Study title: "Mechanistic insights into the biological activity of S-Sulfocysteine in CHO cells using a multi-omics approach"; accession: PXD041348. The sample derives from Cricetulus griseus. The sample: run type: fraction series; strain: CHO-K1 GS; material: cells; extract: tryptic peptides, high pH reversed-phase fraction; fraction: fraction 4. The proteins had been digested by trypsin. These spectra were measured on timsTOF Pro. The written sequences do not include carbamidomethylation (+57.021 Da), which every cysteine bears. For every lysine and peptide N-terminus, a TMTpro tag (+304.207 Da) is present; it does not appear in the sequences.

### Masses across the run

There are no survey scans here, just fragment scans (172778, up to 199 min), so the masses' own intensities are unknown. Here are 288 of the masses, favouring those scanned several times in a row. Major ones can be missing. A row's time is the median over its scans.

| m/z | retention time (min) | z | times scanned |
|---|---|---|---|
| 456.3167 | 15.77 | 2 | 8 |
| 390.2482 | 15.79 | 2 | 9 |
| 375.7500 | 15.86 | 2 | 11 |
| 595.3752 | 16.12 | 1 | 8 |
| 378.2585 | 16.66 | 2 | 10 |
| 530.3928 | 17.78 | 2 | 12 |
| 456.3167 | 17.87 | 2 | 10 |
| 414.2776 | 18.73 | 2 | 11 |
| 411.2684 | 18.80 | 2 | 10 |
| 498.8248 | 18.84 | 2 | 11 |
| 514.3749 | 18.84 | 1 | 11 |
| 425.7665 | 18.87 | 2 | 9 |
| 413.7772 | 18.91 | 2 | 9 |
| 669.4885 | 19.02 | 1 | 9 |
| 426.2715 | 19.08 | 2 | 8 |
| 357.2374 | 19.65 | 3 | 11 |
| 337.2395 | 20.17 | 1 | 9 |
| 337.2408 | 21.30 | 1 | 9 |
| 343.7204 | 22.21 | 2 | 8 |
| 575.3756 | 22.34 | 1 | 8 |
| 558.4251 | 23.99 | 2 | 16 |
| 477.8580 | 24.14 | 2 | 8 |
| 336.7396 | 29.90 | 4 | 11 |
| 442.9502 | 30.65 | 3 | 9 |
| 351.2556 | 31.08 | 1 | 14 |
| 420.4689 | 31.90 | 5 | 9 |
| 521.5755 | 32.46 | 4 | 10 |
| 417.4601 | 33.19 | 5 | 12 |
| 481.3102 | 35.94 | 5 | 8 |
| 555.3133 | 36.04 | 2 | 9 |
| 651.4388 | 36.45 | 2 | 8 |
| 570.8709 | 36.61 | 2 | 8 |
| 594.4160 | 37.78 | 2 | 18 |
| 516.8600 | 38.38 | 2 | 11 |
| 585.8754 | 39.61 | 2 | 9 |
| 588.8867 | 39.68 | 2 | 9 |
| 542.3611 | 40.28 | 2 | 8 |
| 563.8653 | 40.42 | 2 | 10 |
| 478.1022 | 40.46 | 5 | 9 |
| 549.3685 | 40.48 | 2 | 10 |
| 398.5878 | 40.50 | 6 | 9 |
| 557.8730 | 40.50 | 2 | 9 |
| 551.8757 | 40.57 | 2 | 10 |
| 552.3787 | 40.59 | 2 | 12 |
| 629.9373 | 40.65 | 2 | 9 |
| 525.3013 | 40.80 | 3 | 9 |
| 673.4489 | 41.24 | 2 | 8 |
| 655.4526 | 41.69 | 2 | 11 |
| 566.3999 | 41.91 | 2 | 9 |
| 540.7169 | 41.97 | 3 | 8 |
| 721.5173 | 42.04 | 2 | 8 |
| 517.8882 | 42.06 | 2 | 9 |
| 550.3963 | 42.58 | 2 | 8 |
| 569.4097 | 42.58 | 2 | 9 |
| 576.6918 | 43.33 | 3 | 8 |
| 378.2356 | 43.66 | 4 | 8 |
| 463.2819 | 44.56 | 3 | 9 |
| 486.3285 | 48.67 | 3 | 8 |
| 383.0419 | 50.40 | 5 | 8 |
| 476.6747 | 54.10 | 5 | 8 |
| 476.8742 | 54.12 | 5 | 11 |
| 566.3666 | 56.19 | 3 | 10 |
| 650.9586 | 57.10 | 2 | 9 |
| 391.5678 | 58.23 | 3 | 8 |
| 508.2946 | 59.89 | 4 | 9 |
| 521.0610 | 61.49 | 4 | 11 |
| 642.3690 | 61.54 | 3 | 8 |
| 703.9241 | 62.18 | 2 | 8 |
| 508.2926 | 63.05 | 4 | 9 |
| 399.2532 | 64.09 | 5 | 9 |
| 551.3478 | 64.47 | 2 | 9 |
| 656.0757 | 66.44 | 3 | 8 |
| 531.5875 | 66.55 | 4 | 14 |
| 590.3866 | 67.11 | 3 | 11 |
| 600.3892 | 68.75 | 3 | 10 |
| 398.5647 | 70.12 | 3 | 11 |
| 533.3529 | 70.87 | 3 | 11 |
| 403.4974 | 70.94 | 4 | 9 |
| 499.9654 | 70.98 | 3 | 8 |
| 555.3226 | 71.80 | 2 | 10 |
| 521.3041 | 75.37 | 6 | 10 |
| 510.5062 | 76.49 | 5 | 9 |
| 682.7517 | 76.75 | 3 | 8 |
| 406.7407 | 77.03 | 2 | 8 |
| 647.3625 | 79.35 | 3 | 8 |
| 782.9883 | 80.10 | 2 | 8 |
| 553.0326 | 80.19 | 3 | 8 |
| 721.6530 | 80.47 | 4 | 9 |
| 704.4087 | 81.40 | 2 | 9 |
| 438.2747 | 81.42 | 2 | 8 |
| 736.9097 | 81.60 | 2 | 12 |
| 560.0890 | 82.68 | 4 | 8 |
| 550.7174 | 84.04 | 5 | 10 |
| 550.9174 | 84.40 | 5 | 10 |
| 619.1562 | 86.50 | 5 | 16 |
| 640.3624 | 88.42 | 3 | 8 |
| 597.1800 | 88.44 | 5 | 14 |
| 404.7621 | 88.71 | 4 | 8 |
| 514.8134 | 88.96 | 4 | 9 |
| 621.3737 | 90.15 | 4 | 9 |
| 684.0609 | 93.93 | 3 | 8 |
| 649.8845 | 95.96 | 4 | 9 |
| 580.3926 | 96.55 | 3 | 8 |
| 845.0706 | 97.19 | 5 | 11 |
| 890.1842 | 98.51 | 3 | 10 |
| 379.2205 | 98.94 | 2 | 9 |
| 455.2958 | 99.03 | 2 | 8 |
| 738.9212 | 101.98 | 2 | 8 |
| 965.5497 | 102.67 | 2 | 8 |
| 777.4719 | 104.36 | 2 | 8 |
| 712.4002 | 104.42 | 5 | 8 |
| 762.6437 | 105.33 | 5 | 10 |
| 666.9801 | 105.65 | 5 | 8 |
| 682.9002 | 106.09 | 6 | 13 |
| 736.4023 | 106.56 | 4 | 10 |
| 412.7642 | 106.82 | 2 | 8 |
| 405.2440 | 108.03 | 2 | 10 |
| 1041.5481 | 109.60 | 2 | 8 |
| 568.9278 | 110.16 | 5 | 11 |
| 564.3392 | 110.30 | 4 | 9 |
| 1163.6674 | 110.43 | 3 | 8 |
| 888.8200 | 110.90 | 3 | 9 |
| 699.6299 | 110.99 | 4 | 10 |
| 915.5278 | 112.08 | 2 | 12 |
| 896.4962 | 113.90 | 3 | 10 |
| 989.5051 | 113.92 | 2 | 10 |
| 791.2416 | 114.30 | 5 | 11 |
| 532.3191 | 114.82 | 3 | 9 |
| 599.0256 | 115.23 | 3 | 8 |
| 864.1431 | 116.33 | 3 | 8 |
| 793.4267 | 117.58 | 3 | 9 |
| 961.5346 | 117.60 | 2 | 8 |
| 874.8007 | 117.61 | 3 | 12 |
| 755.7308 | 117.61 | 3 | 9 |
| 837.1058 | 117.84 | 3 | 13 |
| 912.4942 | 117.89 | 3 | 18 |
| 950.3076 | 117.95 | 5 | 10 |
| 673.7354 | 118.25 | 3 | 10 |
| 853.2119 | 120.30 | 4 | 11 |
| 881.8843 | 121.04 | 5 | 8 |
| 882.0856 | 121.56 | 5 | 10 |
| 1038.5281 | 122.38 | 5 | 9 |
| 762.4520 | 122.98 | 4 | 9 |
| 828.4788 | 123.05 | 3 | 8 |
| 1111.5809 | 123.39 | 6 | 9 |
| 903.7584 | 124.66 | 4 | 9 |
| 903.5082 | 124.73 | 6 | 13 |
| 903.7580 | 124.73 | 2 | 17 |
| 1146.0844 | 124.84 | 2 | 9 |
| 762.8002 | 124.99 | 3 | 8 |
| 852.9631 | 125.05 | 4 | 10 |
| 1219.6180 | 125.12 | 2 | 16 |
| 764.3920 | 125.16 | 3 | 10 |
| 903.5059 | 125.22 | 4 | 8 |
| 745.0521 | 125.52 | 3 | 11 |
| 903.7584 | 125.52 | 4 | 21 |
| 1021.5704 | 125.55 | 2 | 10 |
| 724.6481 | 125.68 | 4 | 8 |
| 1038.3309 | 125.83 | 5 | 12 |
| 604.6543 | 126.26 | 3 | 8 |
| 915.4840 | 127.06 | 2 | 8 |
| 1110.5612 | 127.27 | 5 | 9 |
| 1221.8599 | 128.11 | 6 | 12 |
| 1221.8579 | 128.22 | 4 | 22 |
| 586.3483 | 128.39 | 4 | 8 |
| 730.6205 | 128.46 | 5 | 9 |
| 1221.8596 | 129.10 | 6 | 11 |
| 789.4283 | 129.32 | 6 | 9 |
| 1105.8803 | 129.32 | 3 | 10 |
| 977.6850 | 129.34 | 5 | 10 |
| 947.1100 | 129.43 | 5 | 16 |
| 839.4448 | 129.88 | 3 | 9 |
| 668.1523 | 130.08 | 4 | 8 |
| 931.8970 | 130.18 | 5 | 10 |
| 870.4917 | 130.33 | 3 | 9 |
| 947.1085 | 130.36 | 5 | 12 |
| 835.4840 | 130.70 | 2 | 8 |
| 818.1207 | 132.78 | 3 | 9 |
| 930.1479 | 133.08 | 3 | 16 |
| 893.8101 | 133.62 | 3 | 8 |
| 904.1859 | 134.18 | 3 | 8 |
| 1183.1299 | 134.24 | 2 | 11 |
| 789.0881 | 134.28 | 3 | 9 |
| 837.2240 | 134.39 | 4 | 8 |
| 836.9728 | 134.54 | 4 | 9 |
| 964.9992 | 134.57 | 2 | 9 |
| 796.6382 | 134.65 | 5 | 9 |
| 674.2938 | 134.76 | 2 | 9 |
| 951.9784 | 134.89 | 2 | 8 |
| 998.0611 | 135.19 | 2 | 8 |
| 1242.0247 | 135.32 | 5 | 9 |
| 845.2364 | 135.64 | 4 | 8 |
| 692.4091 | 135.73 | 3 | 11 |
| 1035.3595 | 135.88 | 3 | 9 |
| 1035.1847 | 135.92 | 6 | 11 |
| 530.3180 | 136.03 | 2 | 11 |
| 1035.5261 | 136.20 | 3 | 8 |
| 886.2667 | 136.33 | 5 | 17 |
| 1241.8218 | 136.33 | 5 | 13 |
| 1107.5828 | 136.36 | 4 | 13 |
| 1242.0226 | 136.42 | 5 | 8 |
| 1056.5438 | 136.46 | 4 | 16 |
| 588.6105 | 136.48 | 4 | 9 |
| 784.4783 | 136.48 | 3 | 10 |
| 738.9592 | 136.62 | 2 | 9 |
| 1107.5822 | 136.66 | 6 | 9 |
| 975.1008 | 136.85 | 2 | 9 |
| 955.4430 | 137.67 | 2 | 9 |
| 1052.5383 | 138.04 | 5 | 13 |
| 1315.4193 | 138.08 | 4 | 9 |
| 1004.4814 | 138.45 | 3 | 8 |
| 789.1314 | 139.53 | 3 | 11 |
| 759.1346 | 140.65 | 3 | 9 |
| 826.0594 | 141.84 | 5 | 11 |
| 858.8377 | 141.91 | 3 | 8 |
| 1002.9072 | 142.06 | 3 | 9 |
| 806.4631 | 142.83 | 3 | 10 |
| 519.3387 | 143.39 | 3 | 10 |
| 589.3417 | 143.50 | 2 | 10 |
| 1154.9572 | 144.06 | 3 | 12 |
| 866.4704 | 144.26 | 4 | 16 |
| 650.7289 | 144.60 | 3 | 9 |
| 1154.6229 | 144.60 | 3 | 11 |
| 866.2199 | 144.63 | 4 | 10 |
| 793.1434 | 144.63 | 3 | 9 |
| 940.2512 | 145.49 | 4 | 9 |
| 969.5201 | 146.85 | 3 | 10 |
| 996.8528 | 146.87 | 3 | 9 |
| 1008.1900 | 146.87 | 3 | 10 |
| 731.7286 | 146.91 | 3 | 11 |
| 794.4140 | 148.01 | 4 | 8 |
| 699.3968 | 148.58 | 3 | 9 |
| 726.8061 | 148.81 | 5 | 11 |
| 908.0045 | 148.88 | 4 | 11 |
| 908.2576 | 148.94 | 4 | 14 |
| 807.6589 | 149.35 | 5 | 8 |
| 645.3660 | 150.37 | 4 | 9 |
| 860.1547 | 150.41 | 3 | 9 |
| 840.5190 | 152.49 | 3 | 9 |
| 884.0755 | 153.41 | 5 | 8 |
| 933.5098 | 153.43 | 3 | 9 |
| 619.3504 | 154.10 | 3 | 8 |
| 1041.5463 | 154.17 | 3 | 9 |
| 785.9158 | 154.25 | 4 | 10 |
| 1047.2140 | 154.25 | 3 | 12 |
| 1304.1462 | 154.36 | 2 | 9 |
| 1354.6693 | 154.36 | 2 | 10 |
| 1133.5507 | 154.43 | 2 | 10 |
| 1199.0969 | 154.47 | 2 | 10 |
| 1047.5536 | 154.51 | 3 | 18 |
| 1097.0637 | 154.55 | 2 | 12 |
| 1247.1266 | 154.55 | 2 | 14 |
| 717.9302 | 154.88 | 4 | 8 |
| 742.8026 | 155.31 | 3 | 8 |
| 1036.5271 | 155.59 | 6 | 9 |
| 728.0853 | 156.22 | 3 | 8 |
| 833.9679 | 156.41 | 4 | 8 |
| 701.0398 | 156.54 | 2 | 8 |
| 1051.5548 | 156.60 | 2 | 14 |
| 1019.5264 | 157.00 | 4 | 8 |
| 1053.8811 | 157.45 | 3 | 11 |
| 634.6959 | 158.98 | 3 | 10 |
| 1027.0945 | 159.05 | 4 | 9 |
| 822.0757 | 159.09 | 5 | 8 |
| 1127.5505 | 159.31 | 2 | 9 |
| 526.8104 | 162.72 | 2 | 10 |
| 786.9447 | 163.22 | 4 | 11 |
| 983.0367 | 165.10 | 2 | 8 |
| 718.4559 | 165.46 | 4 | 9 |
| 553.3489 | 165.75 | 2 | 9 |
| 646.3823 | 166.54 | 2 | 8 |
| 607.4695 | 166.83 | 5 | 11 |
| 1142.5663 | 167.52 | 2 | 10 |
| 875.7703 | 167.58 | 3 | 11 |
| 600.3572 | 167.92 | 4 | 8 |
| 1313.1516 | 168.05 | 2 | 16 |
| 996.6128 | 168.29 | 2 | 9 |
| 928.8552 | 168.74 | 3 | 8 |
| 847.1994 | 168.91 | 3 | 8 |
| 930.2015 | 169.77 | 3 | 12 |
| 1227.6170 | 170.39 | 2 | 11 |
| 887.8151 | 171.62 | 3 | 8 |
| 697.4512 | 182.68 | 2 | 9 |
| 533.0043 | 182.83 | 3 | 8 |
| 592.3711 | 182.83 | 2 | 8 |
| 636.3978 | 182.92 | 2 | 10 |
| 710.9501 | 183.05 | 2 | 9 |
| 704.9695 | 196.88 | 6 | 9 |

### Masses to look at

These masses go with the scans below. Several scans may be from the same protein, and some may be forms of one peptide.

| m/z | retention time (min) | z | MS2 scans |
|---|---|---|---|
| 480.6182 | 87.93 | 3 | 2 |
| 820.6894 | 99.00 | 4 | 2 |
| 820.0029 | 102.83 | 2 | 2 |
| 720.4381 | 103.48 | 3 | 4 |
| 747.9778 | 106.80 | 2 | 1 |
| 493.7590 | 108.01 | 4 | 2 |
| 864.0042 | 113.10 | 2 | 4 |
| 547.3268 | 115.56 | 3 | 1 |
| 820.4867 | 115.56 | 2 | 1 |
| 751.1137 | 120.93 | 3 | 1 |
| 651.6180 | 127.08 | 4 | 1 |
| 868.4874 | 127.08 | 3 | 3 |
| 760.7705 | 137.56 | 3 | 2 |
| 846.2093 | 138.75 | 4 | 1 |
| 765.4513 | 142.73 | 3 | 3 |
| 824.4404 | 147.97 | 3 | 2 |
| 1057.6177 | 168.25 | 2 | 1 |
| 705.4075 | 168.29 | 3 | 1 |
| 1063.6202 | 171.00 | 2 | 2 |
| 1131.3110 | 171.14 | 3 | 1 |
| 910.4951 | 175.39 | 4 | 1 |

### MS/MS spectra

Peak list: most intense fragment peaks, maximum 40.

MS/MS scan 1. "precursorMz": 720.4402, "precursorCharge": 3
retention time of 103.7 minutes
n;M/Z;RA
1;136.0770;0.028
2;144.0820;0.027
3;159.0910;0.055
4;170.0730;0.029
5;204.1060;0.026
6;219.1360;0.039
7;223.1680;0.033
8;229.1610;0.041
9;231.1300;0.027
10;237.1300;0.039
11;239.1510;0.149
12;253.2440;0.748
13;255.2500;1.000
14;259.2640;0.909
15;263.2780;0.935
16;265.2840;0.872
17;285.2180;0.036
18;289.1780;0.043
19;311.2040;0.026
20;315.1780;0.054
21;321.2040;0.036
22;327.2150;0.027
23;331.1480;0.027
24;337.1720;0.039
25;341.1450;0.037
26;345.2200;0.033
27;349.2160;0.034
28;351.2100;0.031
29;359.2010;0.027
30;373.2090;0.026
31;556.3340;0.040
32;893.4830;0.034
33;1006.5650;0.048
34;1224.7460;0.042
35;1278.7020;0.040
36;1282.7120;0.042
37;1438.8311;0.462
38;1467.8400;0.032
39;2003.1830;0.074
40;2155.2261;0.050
Labelled peaks:
imm W	159.0910
b5++	556.3340
b6	1224.7460
b8	1467.8400
First choice: KSADTLWGIQK, probable, 90%
Source protein: L-lactate dehydrogenase (I79_017480, G3I255)

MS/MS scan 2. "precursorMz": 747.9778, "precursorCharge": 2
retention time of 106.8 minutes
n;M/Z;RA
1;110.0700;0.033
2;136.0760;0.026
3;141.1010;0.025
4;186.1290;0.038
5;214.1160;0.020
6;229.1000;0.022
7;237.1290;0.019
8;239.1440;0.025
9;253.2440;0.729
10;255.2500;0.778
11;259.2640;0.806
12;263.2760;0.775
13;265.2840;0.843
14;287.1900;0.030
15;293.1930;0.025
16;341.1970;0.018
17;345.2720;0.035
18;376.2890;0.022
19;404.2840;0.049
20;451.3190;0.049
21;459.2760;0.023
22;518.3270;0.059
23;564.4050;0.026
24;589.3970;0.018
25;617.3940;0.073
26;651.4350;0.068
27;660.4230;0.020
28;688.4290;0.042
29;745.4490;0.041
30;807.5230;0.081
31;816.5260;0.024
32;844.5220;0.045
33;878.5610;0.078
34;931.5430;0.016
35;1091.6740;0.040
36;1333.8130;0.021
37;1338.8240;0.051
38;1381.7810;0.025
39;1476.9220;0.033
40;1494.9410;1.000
Labelled peaks:
a1	376.2890
b1	404.2840
y1	451.3190
b2	518.3270
y2	564.4050
a3	589.3970
b3	617.3940
y3	651.4350
b4	688.4290
b5	745.4490
y5	807.5230
a6	816.5260
b6	844.5220
y6	878.5610
b7	931.5430
y8	1091.6740
p	1494.9410
First choice: VNVAGVSLK, probable, 90%
Source protein: L-lactate dehydrogenase (I79_017480, G3I255)

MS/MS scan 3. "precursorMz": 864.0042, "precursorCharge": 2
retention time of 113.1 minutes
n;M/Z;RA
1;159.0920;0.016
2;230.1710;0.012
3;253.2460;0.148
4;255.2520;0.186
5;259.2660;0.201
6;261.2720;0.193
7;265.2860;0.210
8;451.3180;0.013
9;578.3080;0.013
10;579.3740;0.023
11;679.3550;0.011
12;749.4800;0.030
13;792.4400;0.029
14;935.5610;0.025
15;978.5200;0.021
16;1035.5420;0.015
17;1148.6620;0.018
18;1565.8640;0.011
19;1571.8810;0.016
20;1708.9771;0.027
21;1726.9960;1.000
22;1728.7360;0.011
Labelled peaks:
imm W	159.0920
y1	451.3180
b3	578.3080
y2	579.3740
b4	679.3550
y4	749.4800
b5	792.4400
y5	935.5610
b6	978.5200
b7	1035.5420
p	1726.9960
First choice: SADTLWGIQK, probable, 90%
Source protein: L-lactate dehydrogenase (I79_017480, G3I255)

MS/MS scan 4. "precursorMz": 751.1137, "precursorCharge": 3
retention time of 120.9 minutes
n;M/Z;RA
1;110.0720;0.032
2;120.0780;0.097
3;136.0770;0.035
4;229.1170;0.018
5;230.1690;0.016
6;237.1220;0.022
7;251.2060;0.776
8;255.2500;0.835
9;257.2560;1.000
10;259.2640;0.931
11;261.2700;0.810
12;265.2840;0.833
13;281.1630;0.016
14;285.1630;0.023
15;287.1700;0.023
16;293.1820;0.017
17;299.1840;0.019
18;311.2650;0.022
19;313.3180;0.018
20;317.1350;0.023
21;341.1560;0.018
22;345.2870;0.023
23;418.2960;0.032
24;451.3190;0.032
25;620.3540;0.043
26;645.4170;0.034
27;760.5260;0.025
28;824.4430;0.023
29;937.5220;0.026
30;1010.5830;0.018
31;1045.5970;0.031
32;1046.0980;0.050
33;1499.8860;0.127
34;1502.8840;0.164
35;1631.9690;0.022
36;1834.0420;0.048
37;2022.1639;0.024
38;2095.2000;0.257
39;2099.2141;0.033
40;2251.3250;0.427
Labelled peaks:
imm F	120.0780
b1	418.2960
y1	451.3190
b3	620.3540
b5	824.4430
b6	937.5220
y9	1631.9690
y11	1834.0420
p	2251.3250
First choice: LSDFGLCTGLKK, probable, 90%
Source protein: non-specific serine/threonine protein kinase (Stk38l, G3I0W5)

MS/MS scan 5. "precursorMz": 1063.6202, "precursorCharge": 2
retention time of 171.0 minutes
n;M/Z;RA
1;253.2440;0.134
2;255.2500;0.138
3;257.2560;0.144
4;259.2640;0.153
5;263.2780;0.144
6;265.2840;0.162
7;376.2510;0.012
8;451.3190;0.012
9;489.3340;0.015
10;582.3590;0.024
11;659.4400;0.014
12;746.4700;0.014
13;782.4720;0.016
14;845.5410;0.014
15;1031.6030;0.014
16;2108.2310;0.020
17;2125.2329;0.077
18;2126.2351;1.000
Labelled peaks:
b1	376.2510
y1	451.3190
b2	489.3340
y2	582.3590
b4	659.4400
b5	746.4700
y4	782.4720
b6	845.5410
b8	1031.6030
p	2126.2351
First choice: AIGLSVADLAESIMK, probable, 90%
Source protein: L-lactate dehydrogenase (I79_017480, G3I255)

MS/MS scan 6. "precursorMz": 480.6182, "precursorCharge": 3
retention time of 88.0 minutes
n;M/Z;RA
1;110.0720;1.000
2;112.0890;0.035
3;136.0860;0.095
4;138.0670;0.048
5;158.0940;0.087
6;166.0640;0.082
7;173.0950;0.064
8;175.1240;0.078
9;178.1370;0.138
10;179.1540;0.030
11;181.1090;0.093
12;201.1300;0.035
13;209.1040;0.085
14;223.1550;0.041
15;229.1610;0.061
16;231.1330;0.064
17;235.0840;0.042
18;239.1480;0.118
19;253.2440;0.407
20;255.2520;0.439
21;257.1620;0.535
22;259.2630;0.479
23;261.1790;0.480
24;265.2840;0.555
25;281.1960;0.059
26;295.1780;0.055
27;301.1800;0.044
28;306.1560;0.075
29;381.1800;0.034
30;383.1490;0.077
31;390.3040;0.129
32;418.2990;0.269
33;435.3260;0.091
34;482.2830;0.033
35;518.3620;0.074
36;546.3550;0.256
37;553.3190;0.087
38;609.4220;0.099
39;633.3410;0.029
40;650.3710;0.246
Labelled peaks:
imm H	110.0720
y1-NH3	158.0940
internal PAH	306.1560
a1	390.3040
b1	418.2990
y4	482.2830
a2	518.3620
b2	546.3550
y5	553.3190
y6-NH3	633.3410
y6	650.3710
First choice: LQPFPAHIGR, confident, 99%
Source protein: ARF GTPase-activating protein GIT2 isoform X11 (Git2, A0A9J7FYN1)

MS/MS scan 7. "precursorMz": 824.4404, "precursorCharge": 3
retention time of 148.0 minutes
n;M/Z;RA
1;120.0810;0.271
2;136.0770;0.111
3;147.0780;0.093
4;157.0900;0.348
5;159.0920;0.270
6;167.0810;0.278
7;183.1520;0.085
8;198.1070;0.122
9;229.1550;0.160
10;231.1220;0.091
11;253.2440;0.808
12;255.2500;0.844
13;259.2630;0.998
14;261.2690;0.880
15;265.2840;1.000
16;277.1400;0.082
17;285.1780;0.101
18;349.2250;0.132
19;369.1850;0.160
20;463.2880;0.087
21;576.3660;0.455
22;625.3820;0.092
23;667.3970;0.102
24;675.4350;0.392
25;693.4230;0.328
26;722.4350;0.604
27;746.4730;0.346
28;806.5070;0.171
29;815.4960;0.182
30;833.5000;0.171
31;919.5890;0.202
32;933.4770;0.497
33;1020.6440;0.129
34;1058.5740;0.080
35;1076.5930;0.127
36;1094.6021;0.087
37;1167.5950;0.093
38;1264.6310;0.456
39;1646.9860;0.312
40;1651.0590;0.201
Labelled peaks:
imm F	120.0810
imm W	159.0920
b2	463.2880
b3	576.3660
b4	675.4350
b5	746.4730
b6-H2O	815.4960
b6	833.5000
y8	933.4770
b9-H2O	1076.5930
b9	1094.6021
y11	1264.6310
First choice: SALVASSSSLPSFPSTLSWSR, probable, 90%
Source protein: ARF GTPase-activating protein GIT2 isoform X11 (Git2, A0A9J7FYN1)

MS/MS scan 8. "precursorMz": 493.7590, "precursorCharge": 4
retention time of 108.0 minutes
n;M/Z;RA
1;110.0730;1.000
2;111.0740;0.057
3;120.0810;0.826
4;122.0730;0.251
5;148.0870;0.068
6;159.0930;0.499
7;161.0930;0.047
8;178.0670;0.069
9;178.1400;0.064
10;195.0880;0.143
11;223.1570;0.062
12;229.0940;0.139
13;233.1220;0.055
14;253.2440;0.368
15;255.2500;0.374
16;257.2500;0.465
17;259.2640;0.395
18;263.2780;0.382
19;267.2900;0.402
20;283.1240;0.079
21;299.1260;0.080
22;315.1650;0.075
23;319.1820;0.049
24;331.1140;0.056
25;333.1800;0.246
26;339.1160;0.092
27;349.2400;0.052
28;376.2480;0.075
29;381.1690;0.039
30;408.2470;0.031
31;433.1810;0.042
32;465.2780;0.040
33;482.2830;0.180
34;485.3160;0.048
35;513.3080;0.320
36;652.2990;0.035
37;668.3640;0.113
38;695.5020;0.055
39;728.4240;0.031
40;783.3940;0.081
Labelled peaks:
imm H	110.0730
imm F	120.0810
imm W	159.0930
internal GH	195.0880
b1	376.2480
internal WGH	381.1690
y4	482.2830
a2	485.3160
b2	513.3080
y5	668.3640
y6	783.3940
First choice: AHPFFEGVDWGHIR, probable, 90%
Source protein: non-specific serine/threonine protein kinase (Stk38l, G3I0W5)

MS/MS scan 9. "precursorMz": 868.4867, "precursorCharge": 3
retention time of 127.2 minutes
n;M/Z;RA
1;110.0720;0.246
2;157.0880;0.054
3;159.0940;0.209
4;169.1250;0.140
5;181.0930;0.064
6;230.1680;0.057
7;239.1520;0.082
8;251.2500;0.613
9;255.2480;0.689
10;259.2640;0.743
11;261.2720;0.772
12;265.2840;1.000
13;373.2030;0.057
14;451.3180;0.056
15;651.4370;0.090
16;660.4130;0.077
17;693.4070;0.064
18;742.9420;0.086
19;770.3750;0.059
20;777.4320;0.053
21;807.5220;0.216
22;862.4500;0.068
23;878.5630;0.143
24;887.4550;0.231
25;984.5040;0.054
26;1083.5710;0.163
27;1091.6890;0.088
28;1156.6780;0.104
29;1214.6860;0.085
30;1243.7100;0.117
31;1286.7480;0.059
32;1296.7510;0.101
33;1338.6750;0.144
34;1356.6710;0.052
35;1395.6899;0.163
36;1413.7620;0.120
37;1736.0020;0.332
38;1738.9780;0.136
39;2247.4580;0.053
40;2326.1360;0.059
Relative to scan 2, the neutral mass is about 1108.50 Da heavier. Shared peaks include scan 2's y1, y3, y5, y6 and y8.
Labelled peaks:
imm H	110.0720
imm W	159.0940
y1	451.3180
y3	651.4370
b5-H2O	770.3750
y5	807.5220
y6	878.5630
b6	887.4550
b7	984.5040
b8	1083.5710
y8	1091.6890
b10-H2O	1338.6750
b10	1356.6710
b11-H2O	1395.6899
First choice: HGDSSVPVWSGVNVAGVSLK, probable, 90%
Source protein: L-lactate dehydrogenase (I79_017480, G3I255)

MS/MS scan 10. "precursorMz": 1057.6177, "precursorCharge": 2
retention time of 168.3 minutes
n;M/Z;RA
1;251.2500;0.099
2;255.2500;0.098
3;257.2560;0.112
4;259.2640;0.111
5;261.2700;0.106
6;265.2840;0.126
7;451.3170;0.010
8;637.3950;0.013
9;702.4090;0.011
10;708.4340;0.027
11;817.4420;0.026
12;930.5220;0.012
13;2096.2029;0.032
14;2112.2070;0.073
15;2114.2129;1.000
Labelled peaks:
y1	451.3170
y2	637.3950
b4	702.4090
y3	708.4340
b5	817.4420
b6	930.5220
p	2114.2129
First choice: SNPVDILTYVAWK, probable, 90%
Source protein: L-lactate dehydrogenase (I79_017480, G3I255)

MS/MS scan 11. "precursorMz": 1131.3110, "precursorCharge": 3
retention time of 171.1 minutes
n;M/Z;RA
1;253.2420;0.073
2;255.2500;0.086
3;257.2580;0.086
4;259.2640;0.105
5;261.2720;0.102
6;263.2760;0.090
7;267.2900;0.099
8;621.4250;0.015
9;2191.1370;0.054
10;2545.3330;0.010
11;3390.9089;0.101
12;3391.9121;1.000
Labelled peaks:
y3	621.4250
b17	2191.1370
b21	2545.3330
p	3391.9121
First choice: AFSEADMERPLQELGLVPSAVLIVAK, possible, 60%
Source protein: UBX domain-containing protein 1 (LOC113830638, A0A061IF88), if the peptide is right

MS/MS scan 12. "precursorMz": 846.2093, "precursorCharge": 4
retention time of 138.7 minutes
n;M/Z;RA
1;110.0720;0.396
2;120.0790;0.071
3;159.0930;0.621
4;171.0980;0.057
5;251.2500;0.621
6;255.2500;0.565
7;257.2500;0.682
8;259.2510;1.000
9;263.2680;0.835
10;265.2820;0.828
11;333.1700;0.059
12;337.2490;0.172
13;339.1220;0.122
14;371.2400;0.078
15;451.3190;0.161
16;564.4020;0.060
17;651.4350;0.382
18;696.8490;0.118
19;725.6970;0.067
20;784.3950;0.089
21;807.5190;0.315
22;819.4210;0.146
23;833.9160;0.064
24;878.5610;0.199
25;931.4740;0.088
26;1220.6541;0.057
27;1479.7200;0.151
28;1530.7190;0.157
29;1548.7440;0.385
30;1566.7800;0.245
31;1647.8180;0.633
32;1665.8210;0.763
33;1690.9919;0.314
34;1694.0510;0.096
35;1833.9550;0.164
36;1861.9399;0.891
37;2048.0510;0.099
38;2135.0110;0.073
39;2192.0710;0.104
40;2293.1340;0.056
Relative to scan 9, this peptide measures about 778.37 Da heavier. Shared peaks include scan 9's y1, y3, y5 and y6. Moved by the same mass: scan 9's b6 to 1665.8210 (b13 here), b8 to 1861.9399 (b15 here).
Labelled peaks:
imm H	110.0720
imm W	159.0930
y1	451.3190
y2	564.4020
y3	651.4350
b10++	696.8490
y5	807.5190
y6	878.5610
b15++	931.4740
b8	1220.6541
b11	1479.7200
b12-H2O	1548.7440
b13-H2O	1647.8180
b13	1665.8210
a15	1833.9550
b15	1861.9399
b18	2192.0710
First choice: HGWVLGEHGDSSVPVWSGVNVAGVSLK, confident, 99%
Source protein: L-lactate dehydrogenase (I79_017480, G3I255)

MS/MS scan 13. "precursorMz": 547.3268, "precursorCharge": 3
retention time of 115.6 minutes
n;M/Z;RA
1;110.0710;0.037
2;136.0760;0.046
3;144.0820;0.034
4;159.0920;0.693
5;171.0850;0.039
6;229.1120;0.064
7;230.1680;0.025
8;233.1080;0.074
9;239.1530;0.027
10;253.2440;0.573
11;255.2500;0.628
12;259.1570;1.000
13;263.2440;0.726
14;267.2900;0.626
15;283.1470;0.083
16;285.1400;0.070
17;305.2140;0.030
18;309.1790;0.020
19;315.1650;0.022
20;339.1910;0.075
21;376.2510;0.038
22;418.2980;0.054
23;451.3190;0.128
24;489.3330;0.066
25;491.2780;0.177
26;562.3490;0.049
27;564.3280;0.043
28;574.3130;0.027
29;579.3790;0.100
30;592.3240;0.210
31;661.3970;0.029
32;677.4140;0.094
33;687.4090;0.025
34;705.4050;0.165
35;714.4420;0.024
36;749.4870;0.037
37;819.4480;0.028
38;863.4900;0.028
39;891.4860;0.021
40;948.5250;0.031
Relative to scan 3, this peptide measures about 87.04 Da lighter. The peaks in common include scan 3's y1, y2 and y4. Moved by the same mass: scan 3's b3 to 491.2780 (b2 here), b4 to 592.3240 (b3 here), b5 to 705.4050 (b4 here), b6 to 891.4860 (b5 here).
Labelled peaks:
imm W	159.0920
whole tag	305.2140
b1	376.2510
y1	451.3190
b2	491.2780
y2-NH3	562.3490
a3	564.3280
b3-H2O	574.3130
y2	579.3790
b3	592.3240
a4	677.4140
b4-H2O	687.4090
b4	705.4050
y4	749.4870
a5	863.4900
b5	891.4860
First choice: ADTLWGIQK, confident, 99%
Source protein: L-lactate dehydrogenase (I79_017480, G3I255)

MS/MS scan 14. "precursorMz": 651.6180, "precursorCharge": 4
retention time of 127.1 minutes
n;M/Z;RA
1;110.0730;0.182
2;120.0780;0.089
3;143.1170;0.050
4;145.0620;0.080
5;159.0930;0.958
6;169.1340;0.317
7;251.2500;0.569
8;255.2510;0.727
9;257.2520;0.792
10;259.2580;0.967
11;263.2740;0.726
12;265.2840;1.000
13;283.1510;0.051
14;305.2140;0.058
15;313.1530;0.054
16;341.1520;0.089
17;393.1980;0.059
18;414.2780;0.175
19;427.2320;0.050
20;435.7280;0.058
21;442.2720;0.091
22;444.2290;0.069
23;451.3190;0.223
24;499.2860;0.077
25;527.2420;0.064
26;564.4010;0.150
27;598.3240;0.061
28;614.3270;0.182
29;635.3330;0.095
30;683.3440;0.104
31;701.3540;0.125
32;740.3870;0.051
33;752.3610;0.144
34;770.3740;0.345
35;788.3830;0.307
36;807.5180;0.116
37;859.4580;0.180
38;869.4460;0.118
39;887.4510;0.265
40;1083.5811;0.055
The same neutral mass as scan 9, at another charge and at about the same time. The peaks in common include scan 9's b6, b8, y1 and y5.
Labelled peaks:
imm H	110.0730
imm W	159.0930
whole tag	305.2140
a1	414.2780
b1	442.2720
b6++	444.2290
y1	451.3190
b2	499.2860
y2	564.4010
b3	614.3270
b9++	635.3330
b4-H2O	683.3440
b4	701.3540
b5-H2O	770.3740
b5	788.3830
y5	807.5180
a6	859.4580
b6-H2O	869.4460
b6	887.4510
b8	1083.5811
First choice: HGDSSVPVWSGVNVAGVSLK, confident, 99%
Source protein: L-lactate dehydrogenase (I79_017480, G3I255)

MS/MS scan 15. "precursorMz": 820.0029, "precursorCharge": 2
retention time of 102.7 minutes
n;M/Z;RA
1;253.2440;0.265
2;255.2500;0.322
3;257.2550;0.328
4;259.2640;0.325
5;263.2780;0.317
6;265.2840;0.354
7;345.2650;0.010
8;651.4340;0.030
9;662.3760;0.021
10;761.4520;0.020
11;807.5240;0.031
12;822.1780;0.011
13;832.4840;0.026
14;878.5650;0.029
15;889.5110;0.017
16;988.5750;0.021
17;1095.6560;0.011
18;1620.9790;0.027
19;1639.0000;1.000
Against scan 2, the neutral mass is about 144.05 Da heavier. Recurring here: that scan's y3, y5 and y6. Moved by the same mass: that scan's b2 to 662.3760 (b4 here), b3 to 761.4520 (b5 here), b4 to 832.4840 (b6 here), b5 to 889.5110 (b7 here), b6 to 988.5750 (b8 here).
Labelled peaks:
y3	651.4340
b4	662.3760
b5	761.4520
y5	807.5240
b6	832.4840
y6	878.5650
b7	889.5110
b8	988.5750
p	1639.0000
First choice: SGVNVAGVSLK, probable, 90%
Source protein: L-lactate dehydrogenase (I79_017480, G3I255)

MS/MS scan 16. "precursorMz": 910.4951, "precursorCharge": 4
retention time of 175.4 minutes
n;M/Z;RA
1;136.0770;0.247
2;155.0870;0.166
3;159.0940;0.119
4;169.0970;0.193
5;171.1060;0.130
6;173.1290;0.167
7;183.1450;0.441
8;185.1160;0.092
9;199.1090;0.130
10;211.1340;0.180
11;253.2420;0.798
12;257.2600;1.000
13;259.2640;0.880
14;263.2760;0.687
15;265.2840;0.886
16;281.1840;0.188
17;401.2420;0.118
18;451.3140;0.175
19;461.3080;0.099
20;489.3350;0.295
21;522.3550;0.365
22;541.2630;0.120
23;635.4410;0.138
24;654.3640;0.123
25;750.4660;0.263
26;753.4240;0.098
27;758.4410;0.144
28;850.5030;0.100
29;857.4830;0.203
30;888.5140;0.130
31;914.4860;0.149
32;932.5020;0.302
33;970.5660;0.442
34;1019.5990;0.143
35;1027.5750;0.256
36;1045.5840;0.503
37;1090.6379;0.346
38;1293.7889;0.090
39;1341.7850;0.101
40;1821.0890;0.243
Labelled peaks:
imm Y	136.0770
y1	451.3140
b2	489.3350
y2	522.3550
internal PTDVQ	541.2630
y3	635.4410
y4	750.4660
b5	758.4410
b7-H2O	914.4860
b7	932.5020
y15++	1027.5750
b8	1045.5840
First choice: ALPGDSSLPTDVQLVTQQVIQCAYDIAK, probable, 90%
Source protein: ARF GTPase-activating protein GIT2 isoform X11 (Git2, A0A9J7FYN1)

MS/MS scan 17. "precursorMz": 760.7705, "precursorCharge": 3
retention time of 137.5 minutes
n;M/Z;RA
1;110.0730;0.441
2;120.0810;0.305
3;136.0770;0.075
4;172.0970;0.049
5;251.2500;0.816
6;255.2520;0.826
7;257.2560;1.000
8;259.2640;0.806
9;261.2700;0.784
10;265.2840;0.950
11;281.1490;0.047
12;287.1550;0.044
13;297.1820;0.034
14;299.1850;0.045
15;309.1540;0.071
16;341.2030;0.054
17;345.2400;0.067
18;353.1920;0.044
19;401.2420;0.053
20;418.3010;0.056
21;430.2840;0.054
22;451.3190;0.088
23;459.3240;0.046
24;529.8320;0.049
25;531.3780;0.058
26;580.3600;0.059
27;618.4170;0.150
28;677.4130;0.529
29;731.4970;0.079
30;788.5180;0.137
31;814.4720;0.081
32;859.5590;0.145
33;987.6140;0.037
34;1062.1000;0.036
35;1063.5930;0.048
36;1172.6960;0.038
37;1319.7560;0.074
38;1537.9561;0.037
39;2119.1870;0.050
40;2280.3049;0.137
Labelled peaks:
imm H	110.0730
imm F	120.0810
b1	418.3010
y1	451.3190
b2	531.3780
y2	580.3600
b3	618.4170
y3	677.4130
b4	731.4970
b5	788.5180
y4	814.4720
b6	859.5590
b7	987.6140
b9	1172.6960
b10	1319.7560
p	2280.3049
First choice: LLSLGAQANFFHPEK, confident, 99%
Source protein: ARF GTPase-activating protein GIT2 isoform X11 (Git2, A0A9J7FYN1)

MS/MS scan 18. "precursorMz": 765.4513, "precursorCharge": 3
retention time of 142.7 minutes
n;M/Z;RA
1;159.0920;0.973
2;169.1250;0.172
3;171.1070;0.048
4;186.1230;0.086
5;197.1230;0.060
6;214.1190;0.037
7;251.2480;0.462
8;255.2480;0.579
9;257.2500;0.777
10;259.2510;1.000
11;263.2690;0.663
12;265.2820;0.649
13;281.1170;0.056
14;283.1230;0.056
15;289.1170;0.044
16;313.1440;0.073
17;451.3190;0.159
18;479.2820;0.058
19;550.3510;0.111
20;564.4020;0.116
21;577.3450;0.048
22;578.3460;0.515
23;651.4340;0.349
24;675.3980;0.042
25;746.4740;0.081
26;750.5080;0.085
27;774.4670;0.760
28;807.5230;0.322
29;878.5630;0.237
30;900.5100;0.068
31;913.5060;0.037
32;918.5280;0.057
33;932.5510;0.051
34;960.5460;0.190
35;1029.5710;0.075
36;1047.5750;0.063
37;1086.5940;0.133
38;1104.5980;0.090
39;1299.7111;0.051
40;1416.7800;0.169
Relative to scan 9, this peptide measures about 309.11 Da lighter. Recurring here: scan 9's y1, y3, y5 and y6. Moved by the same mass: scan 9's b6 to 578.3460 (b3 here), b7 to 675.3980 (b4 here), b8 to 774.4670 (b5 here), b10 to 1047.5750 (b7 here).
Labelled peaks:
imm W	159.0920
internal VN-CO	186.1230
internal VN	214.1190
y1	451.3190
b2	479.2820
a3	550.3510
y2	564.4020
b3	578.3460
y3	651.4340
b4	675.3980
a5	746.4740
y4	750.5080
b5	774.4670
y5	807.5230
y6	878.5630
a6	932.5510
b6	960.5460
b7-H2O	1029.5710
b7	1047.5750
b8-H2O	1086.5940
b8	1104.5980
b10-H2O	1299.7111
b11	1416.7800
First choice: SSVPVWSGVNVAGVSLK, confident, 99%
Source protein: L-lactate dehydrogenase (I79_017480, G3I255)

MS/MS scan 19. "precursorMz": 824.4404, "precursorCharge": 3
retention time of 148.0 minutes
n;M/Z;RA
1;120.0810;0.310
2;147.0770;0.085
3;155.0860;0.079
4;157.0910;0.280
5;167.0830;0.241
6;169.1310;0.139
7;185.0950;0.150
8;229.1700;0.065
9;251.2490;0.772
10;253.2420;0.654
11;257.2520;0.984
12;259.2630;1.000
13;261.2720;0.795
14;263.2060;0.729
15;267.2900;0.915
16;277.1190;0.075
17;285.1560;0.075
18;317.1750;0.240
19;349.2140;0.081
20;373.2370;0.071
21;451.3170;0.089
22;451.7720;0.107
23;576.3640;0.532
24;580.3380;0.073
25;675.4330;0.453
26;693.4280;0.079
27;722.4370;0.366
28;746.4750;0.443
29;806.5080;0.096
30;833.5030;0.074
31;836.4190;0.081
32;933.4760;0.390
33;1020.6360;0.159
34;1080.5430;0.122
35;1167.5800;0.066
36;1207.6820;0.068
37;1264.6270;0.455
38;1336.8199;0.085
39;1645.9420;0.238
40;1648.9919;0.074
Same precursor as scan 7 and at about the same time. The peaks in common include that scan's b3, b4, b5, b6, y8 and y11.
Labelled peaks:
imm F	120.0810
b3	576.3640
b4	675.4330
b5	746.4750
b6	833.5030
y7	836.4190
y8	933.4760
y9	1080.5430
y10	1167.5800
b10	1207.6820
y11	1264.6270
First choice: SALVASSSSLPSFPSTLSWSR, probable, 90%
Source protein: ARF GTPase-activating protein GIT2 isoform X11 (Git2, A0A9J7FYN1)

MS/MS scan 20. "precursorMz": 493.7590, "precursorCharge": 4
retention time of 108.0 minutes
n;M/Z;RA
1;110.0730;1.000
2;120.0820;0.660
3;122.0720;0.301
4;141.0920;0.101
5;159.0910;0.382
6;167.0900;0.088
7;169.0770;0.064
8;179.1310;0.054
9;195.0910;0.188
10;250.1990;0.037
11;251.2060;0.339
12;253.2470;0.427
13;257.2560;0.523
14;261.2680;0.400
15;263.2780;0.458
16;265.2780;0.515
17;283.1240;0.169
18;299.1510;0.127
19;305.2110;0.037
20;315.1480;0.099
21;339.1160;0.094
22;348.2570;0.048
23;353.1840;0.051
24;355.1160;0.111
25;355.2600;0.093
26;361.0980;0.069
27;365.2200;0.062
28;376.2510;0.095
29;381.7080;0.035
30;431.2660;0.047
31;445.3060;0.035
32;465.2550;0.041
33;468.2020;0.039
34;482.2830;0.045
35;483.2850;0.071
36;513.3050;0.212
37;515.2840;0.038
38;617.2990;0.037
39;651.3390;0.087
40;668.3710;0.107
The same precursor as scan 8 and at about the same time. Recurring here: scan 8's b1, b2, y4 and y5.
Labelled peaks:
imm H	110.0730
imm F	120.0820
imm W	159.0910
a1	348.2570
b1	376.2510
y4-NH3	465.2550
y4	482.2830
b2	513.3050
y5-NH3	651.3390
y5	668.3710
First choice: AHPFFEGVDWGHIR, probable, 90%
Source protein: non-specific serine/threonine protein kinase (Stk38l, G3I0W5)

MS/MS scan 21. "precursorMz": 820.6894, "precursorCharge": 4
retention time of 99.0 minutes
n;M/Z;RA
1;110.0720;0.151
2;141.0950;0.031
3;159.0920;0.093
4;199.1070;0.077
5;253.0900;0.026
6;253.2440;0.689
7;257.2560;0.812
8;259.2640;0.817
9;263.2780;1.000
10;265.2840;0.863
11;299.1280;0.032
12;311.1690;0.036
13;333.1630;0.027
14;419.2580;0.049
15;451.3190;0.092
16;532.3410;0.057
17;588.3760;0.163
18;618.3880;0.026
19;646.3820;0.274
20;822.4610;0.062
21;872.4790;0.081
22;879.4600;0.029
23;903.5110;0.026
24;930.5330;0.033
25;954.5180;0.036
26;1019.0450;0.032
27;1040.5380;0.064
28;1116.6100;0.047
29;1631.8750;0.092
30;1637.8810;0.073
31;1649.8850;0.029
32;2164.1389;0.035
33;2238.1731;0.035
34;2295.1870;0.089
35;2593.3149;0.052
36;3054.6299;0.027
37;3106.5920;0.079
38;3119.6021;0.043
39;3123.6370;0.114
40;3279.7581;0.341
Labelled peaks:
imm H	110.0720
imm W	159.0920
b1	419.2580
y1	451.3190
b2	532.3410
y2	588.3760
a3	618.3880
b3	646.3820
b5	872.4790
y9++	903.5110
y5	930.5330
y6	1116.6100
b14	2164.1389
y13	2238.1731
y14	2295.1870
b17	2593.3149
p	3279.7581
First choice: NLNPELGTDTDKEQWNEVHK, confident, 99%
Source protein: L-lactate dehydrogenase (I79_017480, G3I255)

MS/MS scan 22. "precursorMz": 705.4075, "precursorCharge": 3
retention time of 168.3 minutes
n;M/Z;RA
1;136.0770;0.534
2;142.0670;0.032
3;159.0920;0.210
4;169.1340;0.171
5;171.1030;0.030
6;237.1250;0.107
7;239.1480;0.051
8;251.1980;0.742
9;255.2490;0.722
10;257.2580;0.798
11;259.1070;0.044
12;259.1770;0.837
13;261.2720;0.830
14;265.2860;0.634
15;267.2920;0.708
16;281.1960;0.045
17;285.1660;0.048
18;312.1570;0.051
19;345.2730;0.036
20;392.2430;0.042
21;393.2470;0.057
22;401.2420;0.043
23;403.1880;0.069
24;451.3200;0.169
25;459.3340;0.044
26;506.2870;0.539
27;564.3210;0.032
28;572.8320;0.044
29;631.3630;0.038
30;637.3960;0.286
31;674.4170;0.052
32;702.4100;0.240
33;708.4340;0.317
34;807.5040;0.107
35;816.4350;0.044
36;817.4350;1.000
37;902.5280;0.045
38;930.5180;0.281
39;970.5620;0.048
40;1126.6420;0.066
Same neutral mass as scan 10, at another charge and at about the same time. Shared peaks include scan 10's b4, b5, b6, y1, y2 and y3.
Labelled peaks:
imm Y	136.0770
imm W	159.0920
internal PVD	312.1570
b1	392.2430
y1	451.3200
b2	506.2870
y2	637.3960
a4	674.4170
b4	702.4100
y3	708.4340
y4	807.5040
b5	817.4350
a6	902.5280
b6	930.5180
y5	970.5620
b8-H2O	1126.6420
First choice: SNPVDILTYVAWK, confident, 99%
Source protein: L-lactate dehydrogenase (I79_017480, G3I255)

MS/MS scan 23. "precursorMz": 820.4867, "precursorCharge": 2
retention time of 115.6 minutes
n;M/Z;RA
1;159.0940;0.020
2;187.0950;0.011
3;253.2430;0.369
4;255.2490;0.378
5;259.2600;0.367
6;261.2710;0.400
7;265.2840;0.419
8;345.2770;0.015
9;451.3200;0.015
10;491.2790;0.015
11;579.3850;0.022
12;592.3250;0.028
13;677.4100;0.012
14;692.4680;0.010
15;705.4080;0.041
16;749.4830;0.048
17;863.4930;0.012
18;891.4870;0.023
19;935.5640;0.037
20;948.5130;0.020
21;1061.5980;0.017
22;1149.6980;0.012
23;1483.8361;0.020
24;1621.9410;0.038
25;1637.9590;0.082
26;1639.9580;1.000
Same neutral mass as scan 13, in a different charge state and at about the same time. The peaks in common include that scan's b2, b3, b4, b5, y1, y2 and y4.
Labelled peaks:
imm W	159.0940
y1	451.3200
b2	491.2790
y2	579.3850
b3	592.3250
y3	692.4680
b4	705.4080
y4	749.4830
a5	863.4930
b5	891.4870
y5	935.5640
b6	948.5130
b7	1061.5980
y7	1149.6980
p	1639.9580
First choice: ADTLWGIQK, probable, 90%
Source protein: L-lactate dehydrogenase (I79_017480, G3I255)

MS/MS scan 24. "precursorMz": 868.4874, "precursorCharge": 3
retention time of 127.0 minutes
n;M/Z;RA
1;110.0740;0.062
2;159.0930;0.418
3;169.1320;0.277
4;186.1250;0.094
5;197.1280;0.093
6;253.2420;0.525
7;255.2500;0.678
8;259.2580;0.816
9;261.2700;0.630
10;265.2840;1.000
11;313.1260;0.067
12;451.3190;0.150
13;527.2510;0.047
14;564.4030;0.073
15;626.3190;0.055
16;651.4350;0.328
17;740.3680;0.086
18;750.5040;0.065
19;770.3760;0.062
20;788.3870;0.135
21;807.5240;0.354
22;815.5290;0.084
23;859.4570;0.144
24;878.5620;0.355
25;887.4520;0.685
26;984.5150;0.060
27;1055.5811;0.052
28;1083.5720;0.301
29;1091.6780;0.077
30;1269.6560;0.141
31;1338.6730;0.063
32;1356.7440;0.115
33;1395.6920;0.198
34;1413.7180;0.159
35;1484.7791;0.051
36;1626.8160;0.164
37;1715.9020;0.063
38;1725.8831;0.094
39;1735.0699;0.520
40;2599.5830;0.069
Same precursor as scan 9 and at about the same time. The peaks in common include scan 9's b6, b8, y1, y3, y5, y6 and y8.
Labelled peaks:
imm W	159.0930
internal VP-CO	169.1320
internal VP	197.1280
y1	451.3190
y2	564.4030
b9-H2O++	626.3190
y3	651.4350
y4	750.5040
b5-H2O	770.3760
b5	788.3870
y5	807.5240
a6	859.4570
y6	878.5620
b6	887.4520
a8	1055.5811
b8	1083.5720
y8	1091.6780
b9	1269.6560
b10-H2O	1338.6730
b11-H2O	1395.6920
b11	1413.7180
b13	1626.8160
b14	1725.8831
First choice: HGDSSVPVWSGVNVAGVSLK, confident, 99%
Source protein: L-lactate dehydrogenase (I79_017480, G3I255)

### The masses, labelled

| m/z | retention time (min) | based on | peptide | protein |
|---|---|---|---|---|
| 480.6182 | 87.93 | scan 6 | LQPFPAHIGR | Git2 |
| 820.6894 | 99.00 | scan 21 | NLNPELGTDTDKEQWNEVHK | L-lactate dehydrogenase (G3I255) |
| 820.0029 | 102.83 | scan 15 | SGVNVAGVSLK | L-lactate dehydrogenase (G3I255) |
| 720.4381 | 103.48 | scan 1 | KSADTLWGIQK | L-lactate dehydrogenase (G3I255) |
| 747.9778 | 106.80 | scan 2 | VNVAGVSLK | L-lactate dehydrogenase (G3I255) |
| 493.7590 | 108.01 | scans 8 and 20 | AHPFFEGVDWGHIR | Stk38l |
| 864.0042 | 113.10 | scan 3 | SADTLWGIQK | L-lactate dehydrogenase (G3I255) |
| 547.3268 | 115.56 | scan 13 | ADTLWGIQK | L-lactate dehydrogenase (G3I255) |
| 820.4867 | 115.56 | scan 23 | ADTLWGIQK | L-lactate dehydrogenase (G3I255) |
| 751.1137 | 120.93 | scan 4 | LSDFGLCTGLKK | Stk38l |
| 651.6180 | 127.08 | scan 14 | HGDSSVPVWSGVNVAGVSLK | L-lactate dehydrogenase (G3I255) |
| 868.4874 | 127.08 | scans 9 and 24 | HGDSSVPVWSGVNVAGVSLK | L-lactate dehydrogenase (G3I255) |
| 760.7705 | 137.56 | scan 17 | LLSLGAQANFFHPEK | Git2 |
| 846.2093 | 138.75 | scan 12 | HGWVLGEHGDSSVPVWSGVNVAGVSLK | L-lactate dehydrogenase (G3I255) |
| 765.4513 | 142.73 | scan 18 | SSVPVWSGVNVAGVSLK | L-lactate dehydrogenase (G3I255) |
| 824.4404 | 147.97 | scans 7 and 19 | SALVASSSSLPSFPSTLSWSR | Git2 |
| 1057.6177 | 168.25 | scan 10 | SNPVDILTYVAWK | L-lactate dehydrogenase (G3I255) |
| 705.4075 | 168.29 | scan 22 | SNPVDILTYVAWK | L-lactate dehydrogenase (G3I255) |
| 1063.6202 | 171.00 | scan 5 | AIGLSVADLAESIMK | L-lactate dehydrogenase (G3I255) |
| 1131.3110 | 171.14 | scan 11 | AFSEADMERPLQELGLVPSAVLIVAK (uncertain) | UBX domain-containing protein 1 (A0A061IF88), if the peptide is right |
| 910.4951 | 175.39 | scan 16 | ALPGDSSLPTDVQLVTQQVIQCAYDIAK | Git2 |

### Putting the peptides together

- Scans 1, 2, 3, 5, 9, 10, 12, 13, 14, 15, 18, 21, 22, 23 and 24: 11 peptides of L-lactate dehydrogenase (I79_017480, G3I255). These scans cover residues 166-178, 236-282, 301-315 and 368-378 of its 382 residues.
- Scans 4, 8 and 20: 2 peptides of non-specific serine/threonine protein kinase (Stk38l, G3I0W5). These scans cover residues 229-240 and 379-392 of its 464 residues.
- Scans 6, 7, 16, 17 and 19: 4 peptides of ARF GTPase-activating protein GIT2 isoform X11 (Git2, A0A9J7FYN1). These scans cover residues 152-166, 542-572 and 718-745 of its 760 residues.